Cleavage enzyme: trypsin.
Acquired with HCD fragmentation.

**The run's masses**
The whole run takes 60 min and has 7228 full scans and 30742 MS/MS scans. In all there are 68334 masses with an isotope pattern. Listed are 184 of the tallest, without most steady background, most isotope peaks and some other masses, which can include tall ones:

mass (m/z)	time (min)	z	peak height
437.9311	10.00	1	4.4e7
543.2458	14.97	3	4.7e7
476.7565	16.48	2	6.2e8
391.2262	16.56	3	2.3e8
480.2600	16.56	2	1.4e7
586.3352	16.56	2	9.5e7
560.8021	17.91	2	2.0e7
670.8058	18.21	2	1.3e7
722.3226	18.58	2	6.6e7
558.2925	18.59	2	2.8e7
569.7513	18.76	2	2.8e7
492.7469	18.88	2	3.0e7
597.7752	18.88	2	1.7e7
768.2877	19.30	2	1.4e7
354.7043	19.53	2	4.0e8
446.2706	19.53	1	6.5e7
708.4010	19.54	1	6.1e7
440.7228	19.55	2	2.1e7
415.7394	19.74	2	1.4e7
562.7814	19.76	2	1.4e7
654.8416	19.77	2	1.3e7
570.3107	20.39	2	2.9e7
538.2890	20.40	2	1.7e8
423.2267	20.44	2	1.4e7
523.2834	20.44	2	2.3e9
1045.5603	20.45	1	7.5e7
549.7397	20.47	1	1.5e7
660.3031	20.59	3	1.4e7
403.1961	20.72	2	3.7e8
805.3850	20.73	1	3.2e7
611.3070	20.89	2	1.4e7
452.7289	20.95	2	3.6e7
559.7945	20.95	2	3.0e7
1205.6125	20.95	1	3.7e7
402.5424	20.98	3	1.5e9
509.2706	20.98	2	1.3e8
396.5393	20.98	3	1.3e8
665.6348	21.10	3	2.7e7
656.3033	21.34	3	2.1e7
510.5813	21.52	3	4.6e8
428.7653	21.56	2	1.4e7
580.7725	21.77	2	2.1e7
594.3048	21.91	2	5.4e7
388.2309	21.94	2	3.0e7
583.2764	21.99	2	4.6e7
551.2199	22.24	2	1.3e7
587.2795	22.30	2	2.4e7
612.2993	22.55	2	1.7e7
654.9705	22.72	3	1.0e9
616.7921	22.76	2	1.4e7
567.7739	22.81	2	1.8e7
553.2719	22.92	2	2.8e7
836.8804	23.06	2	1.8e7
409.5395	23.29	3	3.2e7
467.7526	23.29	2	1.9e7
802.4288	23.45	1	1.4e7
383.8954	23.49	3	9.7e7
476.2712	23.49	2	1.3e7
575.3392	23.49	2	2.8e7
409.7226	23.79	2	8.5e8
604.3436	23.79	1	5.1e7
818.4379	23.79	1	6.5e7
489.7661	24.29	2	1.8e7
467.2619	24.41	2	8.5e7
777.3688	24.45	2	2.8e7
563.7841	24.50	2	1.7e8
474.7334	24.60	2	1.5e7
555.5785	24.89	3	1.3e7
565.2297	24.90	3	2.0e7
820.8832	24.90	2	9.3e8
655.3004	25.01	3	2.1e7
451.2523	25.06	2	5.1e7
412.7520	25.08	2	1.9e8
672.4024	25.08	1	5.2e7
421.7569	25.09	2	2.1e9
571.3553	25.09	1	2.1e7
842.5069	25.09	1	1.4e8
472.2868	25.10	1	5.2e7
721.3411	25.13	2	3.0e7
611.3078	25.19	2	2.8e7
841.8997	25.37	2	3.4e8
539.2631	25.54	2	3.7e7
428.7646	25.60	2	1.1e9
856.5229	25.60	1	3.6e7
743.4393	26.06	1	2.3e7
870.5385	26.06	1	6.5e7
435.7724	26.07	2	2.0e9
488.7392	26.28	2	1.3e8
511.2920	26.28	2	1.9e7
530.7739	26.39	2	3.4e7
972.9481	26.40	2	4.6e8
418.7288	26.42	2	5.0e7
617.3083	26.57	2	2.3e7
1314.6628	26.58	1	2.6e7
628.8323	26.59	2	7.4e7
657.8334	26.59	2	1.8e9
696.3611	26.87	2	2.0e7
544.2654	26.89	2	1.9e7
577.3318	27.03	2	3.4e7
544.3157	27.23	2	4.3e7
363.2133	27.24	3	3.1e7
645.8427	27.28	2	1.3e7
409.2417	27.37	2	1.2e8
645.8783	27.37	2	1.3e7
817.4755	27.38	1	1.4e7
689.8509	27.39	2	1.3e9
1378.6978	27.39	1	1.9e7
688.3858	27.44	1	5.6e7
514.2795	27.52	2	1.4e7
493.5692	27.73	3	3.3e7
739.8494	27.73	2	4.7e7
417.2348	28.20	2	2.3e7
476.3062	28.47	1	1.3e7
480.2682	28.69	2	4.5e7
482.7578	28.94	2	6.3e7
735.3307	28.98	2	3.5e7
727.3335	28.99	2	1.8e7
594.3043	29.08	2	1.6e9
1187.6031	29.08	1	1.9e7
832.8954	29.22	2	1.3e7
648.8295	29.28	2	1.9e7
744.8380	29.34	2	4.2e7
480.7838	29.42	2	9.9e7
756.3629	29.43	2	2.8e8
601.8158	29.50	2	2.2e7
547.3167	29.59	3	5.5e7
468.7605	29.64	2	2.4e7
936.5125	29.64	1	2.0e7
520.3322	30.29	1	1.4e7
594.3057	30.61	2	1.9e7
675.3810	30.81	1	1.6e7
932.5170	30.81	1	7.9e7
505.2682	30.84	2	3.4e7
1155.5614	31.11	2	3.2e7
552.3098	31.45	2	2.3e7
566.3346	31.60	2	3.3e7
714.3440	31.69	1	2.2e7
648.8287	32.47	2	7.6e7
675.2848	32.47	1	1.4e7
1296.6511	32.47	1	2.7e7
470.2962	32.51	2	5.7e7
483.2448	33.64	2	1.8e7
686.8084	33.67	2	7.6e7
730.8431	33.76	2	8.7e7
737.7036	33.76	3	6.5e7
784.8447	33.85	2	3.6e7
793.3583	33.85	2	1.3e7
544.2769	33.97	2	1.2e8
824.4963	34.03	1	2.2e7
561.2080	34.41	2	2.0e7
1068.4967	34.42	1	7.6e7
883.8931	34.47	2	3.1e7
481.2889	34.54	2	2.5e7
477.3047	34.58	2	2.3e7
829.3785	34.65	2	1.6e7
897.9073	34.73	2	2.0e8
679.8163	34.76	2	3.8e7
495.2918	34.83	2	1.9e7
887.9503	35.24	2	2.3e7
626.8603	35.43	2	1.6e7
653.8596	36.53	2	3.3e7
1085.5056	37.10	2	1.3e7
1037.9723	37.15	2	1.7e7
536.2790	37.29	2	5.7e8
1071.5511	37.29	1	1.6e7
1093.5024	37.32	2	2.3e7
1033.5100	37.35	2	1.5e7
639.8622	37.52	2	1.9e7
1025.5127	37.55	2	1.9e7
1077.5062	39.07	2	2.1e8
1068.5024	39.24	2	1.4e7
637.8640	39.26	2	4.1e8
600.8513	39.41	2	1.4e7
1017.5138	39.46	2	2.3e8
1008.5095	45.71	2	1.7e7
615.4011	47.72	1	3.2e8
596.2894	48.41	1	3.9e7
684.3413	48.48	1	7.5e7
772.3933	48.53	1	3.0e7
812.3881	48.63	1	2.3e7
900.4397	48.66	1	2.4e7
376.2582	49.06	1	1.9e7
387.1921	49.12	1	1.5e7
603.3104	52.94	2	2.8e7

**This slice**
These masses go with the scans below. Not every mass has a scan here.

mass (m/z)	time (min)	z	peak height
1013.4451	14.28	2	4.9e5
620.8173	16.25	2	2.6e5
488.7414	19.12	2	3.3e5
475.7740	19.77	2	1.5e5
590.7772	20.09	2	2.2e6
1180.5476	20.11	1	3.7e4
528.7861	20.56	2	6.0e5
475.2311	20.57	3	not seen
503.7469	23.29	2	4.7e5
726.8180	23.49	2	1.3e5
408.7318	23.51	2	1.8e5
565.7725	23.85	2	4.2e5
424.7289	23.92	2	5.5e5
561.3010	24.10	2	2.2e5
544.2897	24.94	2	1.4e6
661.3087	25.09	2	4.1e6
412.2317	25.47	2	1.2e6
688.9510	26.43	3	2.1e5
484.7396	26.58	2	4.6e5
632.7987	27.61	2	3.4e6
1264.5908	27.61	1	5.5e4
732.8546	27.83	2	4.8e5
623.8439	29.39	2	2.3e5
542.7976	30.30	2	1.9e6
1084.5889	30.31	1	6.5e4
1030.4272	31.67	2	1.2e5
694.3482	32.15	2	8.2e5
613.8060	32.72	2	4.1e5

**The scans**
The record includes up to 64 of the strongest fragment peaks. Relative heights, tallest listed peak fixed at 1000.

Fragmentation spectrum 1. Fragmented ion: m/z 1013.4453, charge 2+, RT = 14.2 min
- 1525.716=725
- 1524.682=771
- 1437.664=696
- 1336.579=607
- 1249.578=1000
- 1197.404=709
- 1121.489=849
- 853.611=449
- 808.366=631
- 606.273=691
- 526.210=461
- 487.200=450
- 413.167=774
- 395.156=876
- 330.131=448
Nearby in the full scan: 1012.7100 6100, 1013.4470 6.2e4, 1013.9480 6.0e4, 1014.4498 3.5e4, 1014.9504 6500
Best hit: EEATASTSGAANQTTGTDADK
Conf.: 0.90
Peak labels: 606.273: y6, 808.366: y8, 1121.489: y11, 1249.578: y13, 1336.579: y14, 1437.664: y15, 1524.682: y16, 330.131: b3, 413.167: b4-H2O

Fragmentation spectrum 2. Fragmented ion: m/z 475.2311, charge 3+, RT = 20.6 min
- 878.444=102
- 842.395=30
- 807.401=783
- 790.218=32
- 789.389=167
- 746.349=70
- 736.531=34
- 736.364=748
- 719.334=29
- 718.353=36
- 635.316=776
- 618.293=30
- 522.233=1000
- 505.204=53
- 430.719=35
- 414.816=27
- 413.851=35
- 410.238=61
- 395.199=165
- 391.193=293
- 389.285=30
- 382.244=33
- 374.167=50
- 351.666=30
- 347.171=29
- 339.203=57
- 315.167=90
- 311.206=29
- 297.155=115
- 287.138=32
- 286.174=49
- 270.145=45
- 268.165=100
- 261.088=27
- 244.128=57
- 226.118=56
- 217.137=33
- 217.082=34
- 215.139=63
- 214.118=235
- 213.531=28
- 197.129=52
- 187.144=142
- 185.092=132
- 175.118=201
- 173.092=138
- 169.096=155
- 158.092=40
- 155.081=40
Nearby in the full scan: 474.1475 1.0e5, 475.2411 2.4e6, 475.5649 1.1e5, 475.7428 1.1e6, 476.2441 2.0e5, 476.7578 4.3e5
Best hit: no peptide assigned

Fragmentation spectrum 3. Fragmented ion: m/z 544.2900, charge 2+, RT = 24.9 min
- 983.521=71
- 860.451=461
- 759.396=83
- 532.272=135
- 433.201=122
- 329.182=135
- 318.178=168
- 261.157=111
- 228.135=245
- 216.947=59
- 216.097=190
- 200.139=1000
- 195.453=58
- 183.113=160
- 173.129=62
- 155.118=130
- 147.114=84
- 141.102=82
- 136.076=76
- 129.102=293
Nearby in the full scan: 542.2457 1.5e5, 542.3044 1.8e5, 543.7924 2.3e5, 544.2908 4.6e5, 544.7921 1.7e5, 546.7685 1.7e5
Best hit: NITNIVDGNK
Conf.: 0.99
Peak labels: 147.114: y1, 261.157: y2, 318.178: y3, 433.201: y4, 532.272: y5, 759.396: y7, 860.451: y8, 228.135: b2, 329.182: b3, 129.102: y1-H2O, 200.139: a2, 216.097: int TN

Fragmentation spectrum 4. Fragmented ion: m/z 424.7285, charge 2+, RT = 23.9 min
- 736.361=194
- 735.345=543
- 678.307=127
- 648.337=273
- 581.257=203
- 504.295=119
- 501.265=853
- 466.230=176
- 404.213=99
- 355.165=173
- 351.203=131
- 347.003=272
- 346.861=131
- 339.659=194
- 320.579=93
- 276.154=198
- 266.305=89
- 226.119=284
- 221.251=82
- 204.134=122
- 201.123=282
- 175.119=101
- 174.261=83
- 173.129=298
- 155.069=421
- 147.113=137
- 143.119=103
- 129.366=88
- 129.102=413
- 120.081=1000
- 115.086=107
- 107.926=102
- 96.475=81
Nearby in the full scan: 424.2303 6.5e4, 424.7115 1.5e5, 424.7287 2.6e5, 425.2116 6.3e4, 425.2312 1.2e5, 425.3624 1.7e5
Best hit: LSFPQEK
Conf.: 0.99
Peak labels: 147.113: y1, 276.154: y2, 404.213: y3, 501.265: y4, 648.337: y5, 201.123: b2, 129.102: y1-H2O, 173.129: a2, 226.119: int PQ, 120.081: immonium F

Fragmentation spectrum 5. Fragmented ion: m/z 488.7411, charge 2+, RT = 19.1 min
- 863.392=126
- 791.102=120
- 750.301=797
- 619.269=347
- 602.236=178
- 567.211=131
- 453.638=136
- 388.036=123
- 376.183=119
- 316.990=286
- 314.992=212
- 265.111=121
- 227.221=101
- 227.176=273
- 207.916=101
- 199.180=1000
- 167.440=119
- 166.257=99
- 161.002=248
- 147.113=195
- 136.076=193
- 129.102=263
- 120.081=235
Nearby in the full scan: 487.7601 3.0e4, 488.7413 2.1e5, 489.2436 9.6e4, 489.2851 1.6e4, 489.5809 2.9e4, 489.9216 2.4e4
Best hit: LIMNENDK
Conf.: 0.99
Peak labels: 147.113: y1, 376.183: y3, 619.269: y5, 750.301: y6, 863.392: y7, 227.176: b2, 129.102: y1-H2O, 602.236: y5-NH3, 199.180: a2

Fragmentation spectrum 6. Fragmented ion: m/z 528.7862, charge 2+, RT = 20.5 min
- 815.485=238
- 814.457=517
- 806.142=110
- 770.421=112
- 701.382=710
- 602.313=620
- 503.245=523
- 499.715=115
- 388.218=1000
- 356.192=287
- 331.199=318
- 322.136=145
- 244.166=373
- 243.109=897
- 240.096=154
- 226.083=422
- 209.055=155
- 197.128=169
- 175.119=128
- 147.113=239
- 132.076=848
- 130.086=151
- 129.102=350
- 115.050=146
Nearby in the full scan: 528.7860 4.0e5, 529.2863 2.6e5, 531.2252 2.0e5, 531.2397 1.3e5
Best hit: NQLVVDGPSK
Conf.: 0.99
Peak labels: 147.113: y1, 331.199: y3, 388.218: y4, 503.245: y5, 602.313: y6, 701.382: y7, 243.109: b2, 356.192: b3, 129.102: y1-H2O, 130.086: y1-NH3, 226.083: b2-NH3

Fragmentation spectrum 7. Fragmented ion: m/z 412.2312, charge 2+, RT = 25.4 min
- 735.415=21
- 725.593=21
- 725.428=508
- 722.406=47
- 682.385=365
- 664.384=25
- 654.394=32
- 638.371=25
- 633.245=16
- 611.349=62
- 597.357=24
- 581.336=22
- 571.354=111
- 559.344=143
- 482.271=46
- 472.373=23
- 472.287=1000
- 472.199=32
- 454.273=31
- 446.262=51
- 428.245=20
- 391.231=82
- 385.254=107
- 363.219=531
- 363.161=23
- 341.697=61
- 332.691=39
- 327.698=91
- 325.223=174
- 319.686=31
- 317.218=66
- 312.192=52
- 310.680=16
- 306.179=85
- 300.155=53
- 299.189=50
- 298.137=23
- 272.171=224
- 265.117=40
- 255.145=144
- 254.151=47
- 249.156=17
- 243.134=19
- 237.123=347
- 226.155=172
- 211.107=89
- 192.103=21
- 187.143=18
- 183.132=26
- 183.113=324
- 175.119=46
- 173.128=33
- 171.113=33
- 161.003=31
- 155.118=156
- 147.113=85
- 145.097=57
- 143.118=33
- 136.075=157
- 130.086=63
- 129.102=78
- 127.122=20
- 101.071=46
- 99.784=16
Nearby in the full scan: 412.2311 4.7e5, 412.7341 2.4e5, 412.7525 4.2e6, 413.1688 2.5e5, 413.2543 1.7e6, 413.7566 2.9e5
Best hit: TYLEGLK
Conf.: 0.80
Runners-up: other 0.20
Peak labels: 147.113: y1, 317.218: y3, 446.262: y4, 559.344: y5, 722.406: y6, 265.117: b2, 129.102: y1-H2O, 130.086: y1-NH3, 428.245: y4-H2O, 237.123: a2, 136.075: immonium Y

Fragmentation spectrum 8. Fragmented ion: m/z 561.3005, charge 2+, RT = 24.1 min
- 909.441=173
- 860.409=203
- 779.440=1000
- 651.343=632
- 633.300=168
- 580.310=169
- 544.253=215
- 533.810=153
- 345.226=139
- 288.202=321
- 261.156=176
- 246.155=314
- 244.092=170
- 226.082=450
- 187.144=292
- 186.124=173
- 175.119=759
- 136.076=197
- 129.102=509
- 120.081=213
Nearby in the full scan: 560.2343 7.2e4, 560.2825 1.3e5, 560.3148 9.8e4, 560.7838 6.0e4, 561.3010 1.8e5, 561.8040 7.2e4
Best hit: (+42.01)-SNVKAYELR
Conf.: 0.99
Peak labels: 175.119: y1, 288.202: y2, 580.310: y4, 651.343: y5, 779.440: y6, 244.092: b2, 226.082: b2-H2O, 136.076: immonium Y

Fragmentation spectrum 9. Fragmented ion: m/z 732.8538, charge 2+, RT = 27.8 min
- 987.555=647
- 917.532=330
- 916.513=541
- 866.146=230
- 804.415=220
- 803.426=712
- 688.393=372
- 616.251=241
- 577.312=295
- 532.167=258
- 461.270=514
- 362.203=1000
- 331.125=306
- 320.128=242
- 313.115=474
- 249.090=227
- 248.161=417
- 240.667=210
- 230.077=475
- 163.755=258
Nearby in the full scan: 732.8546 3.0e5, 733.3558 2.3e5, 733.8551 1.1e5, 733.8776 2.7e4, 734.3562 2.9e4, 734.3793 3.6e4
Best hit: DNTM(+15.99)AIDNIVNTK
Conf.: 0.99
Peak labels: 248.161: y2, 362.203: y3, 461.270: y4, 688.393: y6, 803.426: y7, 916.513: y8, 987.555: y9, 230.077: b2, 331.125: b3, 313.115: b3-H2O, 532.167: b5-NH3, 249.090: int TM(+15.99), 320.128: int TM(+15.99)A

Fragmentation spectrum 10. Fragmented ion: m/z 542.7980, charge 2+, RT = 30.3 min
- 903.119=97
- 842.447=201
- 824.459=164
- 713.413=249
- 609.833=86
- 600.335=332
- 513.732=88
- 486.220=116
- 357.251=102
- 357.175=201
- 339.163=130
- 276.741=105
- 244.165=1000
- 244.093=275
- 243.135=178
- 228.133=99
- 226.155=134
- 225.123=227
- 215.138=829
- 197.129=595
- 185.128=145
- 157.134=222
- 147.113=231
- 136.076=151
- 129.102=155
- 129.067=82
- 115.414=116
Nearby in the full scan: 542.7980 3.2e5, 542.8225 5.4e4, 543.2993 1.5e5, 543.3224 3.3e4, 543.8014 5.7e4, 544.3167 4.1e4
Best hit: ELEINELPK
Conf.: 0.99
Peak labels: 147.113: y1, 244.165: y2, 357.251: y3, 600.335: y5, 713.413: y6, 842.447: y7, 243.135: b2, 129.102: y1-H2O, 226.155: y2-H2O, 824.459: y7-H2O, 225.123: b2-H2O, 215.138: a2, 228.133: int IN, 244.093: int NE, 339.163: int EIN-H2O, 357.175: int EIN, 486.220: int EINE

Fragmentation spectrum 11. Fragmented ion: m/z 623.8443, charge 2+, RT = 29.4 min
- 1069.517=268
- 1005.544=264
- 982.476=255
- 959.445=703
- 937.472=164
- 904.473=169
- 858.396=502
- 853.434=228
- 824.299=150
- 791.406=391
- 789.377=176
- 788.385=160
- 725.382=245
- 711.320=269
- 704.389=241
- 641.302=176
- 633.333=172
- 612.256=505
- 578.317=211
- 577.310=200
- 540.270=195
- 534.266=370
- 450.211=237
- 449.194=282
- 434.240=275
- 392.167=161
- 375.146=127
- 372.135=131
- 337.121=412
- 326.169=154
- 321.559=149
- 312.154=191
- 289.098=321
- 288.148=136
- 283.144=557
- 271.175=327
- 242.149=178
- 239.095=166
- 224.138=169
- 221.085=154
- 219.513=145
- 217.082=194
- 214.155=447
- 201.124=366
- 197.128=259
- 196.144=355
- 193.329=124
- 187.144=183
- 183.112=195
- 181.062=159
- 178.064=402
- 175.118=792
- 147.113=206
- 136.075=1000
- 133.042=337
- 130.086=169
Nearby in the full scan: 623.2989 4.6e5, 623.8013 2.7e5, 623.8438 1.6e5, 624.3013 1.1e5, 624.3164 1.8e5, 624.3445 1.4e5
Best hit: QITISAVGMQAK
Conf.: 0.99
Peak labels: 147.113: y1, 534.266: y5, 633.333: y6, 704.389: y7, 791.406: y8, 1005.544: y10, 242.149: b2, 130.086: y1-NH3, 201.124: y2-NH3, 224.138: b2-H2O, 326.169: b3-NH3, 214.155: a2

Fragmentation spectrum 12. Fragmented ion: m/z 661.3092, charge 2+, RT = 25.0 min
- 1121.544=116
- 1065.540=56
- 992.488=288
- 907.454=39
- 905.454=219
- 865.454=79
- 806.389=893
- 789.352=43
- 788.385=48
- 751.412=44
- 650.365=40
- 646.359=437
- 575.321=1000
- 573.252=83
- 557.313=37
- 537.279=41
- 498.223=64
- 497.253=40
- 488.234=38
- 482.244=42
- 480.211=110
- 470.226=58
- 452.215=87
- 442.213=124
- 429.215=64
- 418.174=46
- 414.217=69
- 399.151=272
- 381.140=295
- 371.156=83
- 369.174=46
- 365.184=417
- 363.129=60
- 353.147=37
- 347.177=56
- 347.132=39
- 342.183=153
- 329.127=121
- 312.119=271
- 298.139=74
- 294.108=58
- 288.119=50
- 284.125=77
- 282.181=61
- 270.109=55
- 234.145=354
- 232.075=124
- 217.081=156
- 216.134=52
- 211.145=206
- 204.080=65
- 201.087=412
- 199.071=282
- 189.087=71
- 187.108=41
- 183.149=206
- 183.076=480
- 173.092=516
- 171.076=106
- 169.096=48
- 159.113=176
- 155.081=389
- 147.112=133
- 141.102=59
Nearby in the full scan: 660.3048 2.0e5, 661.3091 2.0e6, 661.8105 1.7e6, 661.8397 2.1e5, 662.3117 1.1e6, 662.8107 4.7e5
Best hit: EAESVC(+57.02)APIMSK
Conf.: 0.99
Peak labels: 147.112: y1, 234.145: y2, 365.184: y3, 575.321: y5, 646.359: y6, 806.389: y7, 905.454: y8, 992.488: y9, 201.087: b2, 216.134: y2-H2O, 347.177: y3-H2O, 557.313: y5-H2O, 788.385: y7-H2O, 488.234: y9-NH3++, 183.076: b2-H2O, 312.119: b3-H2O, 399.151: b4-H2O, 498.223: b5-H2O, 173.092: a2, 141.102: int AP-CO, 159.113: int SV-CO, 169.096: int AP, 183.149: int PI-CO, 187.108: int SV, 189.087: int ES-CO, 199.071: int ES-H2O, 204.080: int C(+57.02)A-CO, 211.145: int PI, 217.081: int ES, 232.075: int C(+57.02)A, 270.109: int AES-H2O, 282.181: int API, 288.119: int AES, 329.127: int C(+57.02)AP, 342.183: int PIM, 418.174: int SVC(+57.02)A, 429.215: int PIMS, 442.213: int C(+57.02)API

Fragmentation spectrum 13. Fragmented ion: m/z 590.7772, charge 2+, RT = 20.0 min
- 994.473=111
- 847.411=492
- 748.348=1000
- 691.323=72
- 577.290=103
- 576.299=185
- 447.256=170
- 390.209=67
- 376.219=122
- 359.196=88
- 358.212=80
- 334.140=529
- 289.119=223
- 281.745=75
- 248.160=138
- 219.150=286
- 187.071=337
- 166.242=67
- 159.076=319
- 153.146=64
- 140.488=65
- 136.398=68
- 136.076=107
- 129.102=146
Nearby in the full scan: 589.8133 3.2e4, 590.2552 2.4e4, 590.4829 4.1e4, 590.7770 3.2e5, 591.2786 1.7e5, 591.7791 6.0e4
Best hit: DAFVGDEAQTK
Conf.: 0.99
Peak labels: 248.160: y2, 376.219: y3, 447.256: y4, 576.299: y5, 691.323: y6, 748.348: y7, 847.411: y8, 187.071: b2, 334.140: b3, 129.102: y1-H2O, 358.212: y3-H2O, 359.196: y3-NH3, 159.076: a2

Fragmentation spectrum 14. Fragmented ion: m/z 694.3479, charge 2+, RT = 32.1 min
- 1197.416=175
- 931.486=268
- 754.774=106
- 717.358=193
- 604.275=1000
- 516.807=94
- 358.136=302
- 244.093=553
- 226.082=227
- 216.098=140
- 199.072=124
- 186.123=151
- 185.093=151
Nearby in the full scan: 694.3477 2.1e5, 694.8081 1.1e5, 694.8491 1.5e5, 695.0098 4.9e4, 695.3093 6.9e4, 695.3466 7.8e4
Best hit: NENVTLLPDMNK
Conf.: 0.90
Peak labels: 604.275: y5, 717.358: y6, 931.486: y8, 244.093: b2, 358.136: b3, 226.082: b2-H2O, 216.098: a2

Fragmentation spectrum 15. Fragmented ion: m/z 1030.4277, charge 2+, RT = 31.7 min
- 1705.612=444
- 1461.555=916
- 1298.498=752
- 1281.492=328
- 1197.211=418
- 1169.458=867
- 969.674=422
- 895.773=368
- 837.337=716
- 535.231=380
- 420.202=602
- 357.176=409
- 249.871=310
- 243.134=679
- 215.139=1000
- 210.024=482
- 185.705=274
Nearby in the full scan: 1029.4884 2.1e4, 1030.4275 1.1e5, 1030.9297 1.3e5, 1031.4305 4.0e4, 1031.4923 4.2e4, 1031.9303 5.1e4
Best hit: EILNEYESNMGNMDNMR
Conf.: 0.90
Peak labels: 420.202: y3, 535.231: y4, 837.337: y7, 1169.458: y10, 1298.498: y11, 1461.555: y12, 243.134: b2, 215.139: a2, 357.176: int LNE

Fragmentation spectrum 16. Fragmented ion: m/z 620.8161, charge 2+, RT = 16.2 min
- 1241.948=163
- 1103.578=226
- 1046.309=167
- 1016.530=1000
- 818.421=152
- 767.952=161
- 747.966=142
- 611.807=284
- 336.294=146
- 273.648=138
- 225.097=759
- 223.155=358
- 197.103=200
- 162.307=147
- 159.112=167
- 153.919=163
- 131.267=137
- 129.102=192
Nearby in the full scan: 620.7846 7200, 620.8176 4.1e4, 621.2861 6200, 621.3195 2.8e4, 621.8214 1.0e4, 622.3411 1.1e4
Best hit: HSPTVSQVTER
Conf.: 0.60
Runners-up: other 0.40
Peak labels: 818.421: y7, 1016.530: y9, 1103.578: y10, 225.097: b2, 197.103: a2, 611.807: prec-H2O++

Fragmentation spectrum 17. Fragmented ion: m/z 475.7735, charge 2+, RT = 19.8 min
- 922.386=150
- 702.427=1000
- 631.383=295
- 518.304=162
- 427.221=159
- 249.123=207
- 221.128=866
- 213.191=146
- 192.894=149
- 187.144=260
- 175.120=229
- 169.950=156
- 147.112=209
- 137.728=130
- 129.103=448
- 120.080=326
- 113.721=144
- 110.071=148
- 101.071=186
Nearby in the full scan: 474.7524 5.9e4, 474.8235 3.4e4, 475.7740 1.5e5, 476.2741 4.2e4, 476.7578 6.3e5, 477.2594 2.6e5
Best hit: TFALNTKR
Conf.: 0.98
Peak labels: 175.120: y1, 518.304: y4, 631.383: y5, 702.427: y6, 249.123: b2, 221.128: a2, 120.080: immonium F

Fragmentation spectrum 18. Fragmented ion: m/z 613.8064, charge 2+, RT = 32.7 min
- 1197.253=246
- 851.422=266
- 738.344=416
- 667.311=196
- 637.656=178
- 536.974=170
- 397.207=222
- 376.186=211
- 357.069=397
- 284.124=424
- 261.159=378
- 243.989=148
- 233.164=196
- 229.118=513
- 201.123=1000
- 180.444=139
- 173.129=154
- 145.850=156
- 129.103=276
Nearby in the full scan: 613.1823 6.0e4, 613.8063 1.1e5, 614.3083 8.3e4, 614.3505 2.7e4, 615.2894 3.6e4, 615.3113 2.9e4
Best hit: DLFLAYNENK
Conf.: 0.99
Peak labels: 261.159: y2, 667.311: y5, 738.344: y6, 851.422: y7, 229.118: b2, 376.186: b3, 129.103: y1-H2O, 201.123: a2

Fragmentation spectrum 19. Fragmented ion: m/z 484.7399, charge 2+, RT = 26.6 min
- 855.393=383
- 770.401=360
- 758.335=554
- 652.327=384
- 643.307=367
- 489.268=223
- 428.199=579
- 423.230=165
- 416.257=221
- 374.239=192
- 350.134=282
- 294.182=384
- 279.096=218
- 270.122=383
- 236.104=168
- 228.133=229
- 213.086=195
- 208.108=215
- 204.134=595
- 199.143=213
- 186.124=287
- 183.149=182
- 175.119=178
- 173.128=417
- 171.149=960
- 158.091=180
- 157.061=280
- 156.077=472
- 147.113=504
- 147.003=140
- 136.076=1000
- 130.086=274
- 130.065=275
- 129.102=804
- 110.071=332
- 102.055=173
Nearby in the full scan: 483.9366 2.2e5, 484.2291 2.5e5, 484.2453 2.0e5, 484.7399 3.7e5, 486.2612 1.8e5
Best hit: LPDGYEFK
Conf.: 0.95
Peak labels: 147.113: y1, 294.182: y2, 423.230: y3, 643.307: y5, 758.335: y6, 855.393: y7, 428.199: y7++, 129.102: y1-H2O, 130.086: y1-NH3, 183.149: a2, 350.134: int GYE, 102.055: immonium E, 136.076: immonium Y

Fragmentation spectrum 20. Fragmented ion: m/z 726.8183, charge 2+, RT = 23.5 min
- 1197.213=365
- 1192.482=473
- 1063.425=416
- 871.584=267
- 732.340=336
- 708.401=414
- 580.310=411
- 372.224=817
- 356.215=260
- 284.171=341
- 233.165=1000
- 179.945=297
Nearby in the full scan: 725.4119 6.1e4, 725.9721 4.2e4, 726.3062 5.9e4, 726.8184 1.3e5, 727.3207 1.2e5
Best hit: FLEDSEMNDPQK
Conf.: 0.90
Peak labels: 372.224: y3, 732.340: y6, 1063.425: y9, 1192.482: y10, 233.165: a2

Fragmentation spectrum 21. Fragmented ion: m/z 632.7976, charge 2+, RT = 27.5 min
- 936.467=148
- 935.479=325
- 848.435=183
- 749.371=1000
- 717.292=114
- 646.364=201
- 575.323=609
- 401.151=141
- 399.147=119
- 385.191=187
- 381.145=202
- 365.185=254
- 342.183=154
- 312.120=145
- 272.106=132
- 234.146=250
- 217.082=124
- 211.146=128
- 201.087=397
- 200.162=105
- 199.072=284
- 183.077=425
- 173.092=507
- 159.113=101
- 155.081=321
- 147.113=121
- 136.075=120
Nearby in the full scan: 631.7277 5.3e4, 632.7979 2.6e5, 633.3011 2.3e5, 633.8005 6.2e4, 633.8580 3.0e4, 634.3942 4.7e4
Compared with scan 12, the neutral mass is about 57.02 Da lighter. Shared peaks include that scan's b2, y1, y2, y3, y5 and y6. Shifted by that mass: scan 12's y7 to 749.371, y8 to 848.435, y9 to 935.479.
Best hit: EAESVCAPIMSK
Conf.: 0.99
Peak labels: 147.113: y1, 234.146: y2, 365.185: y3, 575.323: y5, 646.364: y6, 749.371: y7, 848.435: y8, 935.479: y9, 201.087: b2, 183.077: b2-H2O, 312.120: b3-H2O, 399.147: b4-H2O, 173.092: a2, 199.072: int ES-H2O, 211.146: int PI, 217.082: int ES, 272.106: int CAP, 342.183: int PIM, 385.191: int CAPI

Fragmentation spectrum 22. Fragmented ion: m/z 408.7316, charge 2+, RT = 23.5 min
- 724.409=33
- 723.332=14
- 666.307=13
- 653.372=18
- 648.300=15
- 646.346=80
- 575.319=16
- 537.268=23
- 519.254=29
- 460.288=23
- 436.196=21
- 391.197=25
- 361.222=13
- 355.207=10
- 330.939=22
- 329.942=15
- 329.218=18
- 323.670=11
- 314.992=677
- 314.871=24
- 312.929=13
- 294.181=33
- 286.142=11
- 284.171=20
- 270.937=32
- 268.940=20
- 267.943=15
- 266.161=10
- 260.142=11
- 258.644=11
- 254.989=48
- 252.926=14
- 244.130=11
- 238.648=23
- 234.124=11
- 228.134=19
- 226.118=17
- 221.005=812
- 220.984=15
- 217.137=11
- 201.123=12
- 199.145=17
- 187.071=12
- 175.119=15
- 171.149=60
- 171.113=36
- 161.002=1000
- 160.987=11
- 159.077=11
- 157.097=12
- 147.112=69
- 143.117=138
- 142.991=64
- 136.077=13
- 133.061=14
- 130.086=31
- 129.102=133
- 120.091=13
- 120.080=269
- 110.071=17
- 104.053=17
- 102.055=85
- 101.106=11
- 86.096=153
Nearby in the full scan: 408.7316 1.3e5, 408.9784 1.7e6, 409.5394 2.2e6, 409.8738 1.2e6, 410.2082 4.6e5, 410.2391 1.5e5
Best hit: GIADVVSR
Conf.: 0.80
Runners-up: other 0.20
Peak labels: 175.119: y1, 361.222: y3, 460.288: y4, 575.319: y5, 646.346: y6, 171.113: b2, 143.117: a2, 86.096: immonium L/I

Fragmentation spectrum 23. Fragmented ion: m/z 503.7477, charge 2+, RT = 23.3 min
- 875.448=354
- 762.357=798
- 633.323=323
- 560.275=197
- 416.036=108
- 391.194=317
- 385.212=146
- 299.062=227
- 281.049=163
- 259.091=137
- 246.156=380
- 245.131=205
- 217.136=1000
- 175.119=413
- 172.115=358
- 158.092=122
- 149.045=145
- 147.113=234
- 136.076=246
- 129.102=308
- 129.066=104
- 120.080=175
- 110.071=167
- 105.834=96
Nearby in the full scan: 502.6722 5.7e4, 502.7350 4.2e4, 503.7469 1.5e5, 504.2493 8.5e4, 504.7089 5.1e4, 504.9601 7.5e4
Best hit: MLEEISER
Conf.: 0.99
Peak labels: 175.119: y1, 391.194: y3, 633.323: y5, 762.357: y6, 875.448: y7, 245.131: b2, 158.092: y1-NH3, 217.136: a2, 259.091: int EE

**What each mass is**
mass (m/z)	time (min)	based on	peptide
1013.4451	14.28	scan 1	EEATASTSGAANQTTGTDADK
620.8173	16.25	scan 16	HSPTVSQVTER (uncertain)
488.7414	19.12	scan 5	LIMNENDK
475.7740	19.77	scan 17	TFALNTKR
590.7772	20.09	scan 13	DAFVGDEAQTK
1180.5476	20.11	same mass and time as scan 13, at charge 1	DAFVGDEAQTK
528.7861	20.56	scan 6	NQLVVDGPSK
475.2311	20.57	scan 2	unlabelled
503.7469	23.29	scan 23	MLEEISER
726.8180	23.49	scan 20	FLEDSEMNDPQK
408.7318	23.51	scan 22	GIADVVSR (uncertain)
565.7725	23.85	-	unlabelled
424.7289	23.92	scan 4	LSFPQEK
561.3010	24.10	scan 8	(+42.01)-SNVKAYELR
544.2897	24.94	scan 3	NITNIVDGNK
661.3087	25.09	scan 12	EAESVC(+57.02)APIMSK
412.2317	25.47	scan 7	TYLEGLK (uncertain)
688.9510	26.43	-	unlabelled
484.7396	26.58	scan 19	LPDGYEFK
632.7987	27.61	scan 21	EAESVCAPIMSK
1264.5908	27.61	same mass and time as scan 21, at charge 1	EAESVCAPIMSK
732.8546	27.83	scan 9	DNTM(+15.99)AIDNIVNTK
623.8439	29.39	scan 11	QITISAVGMQAK
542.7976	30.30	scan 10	ELEINELPK
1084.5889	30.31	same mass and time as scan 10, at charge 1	ELEINELPK
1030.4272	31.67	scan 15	EILNEYESNMGNMDNMR
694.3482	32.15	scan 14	NENVTLLPDMNK
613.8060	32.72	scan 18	DLFLAYNENK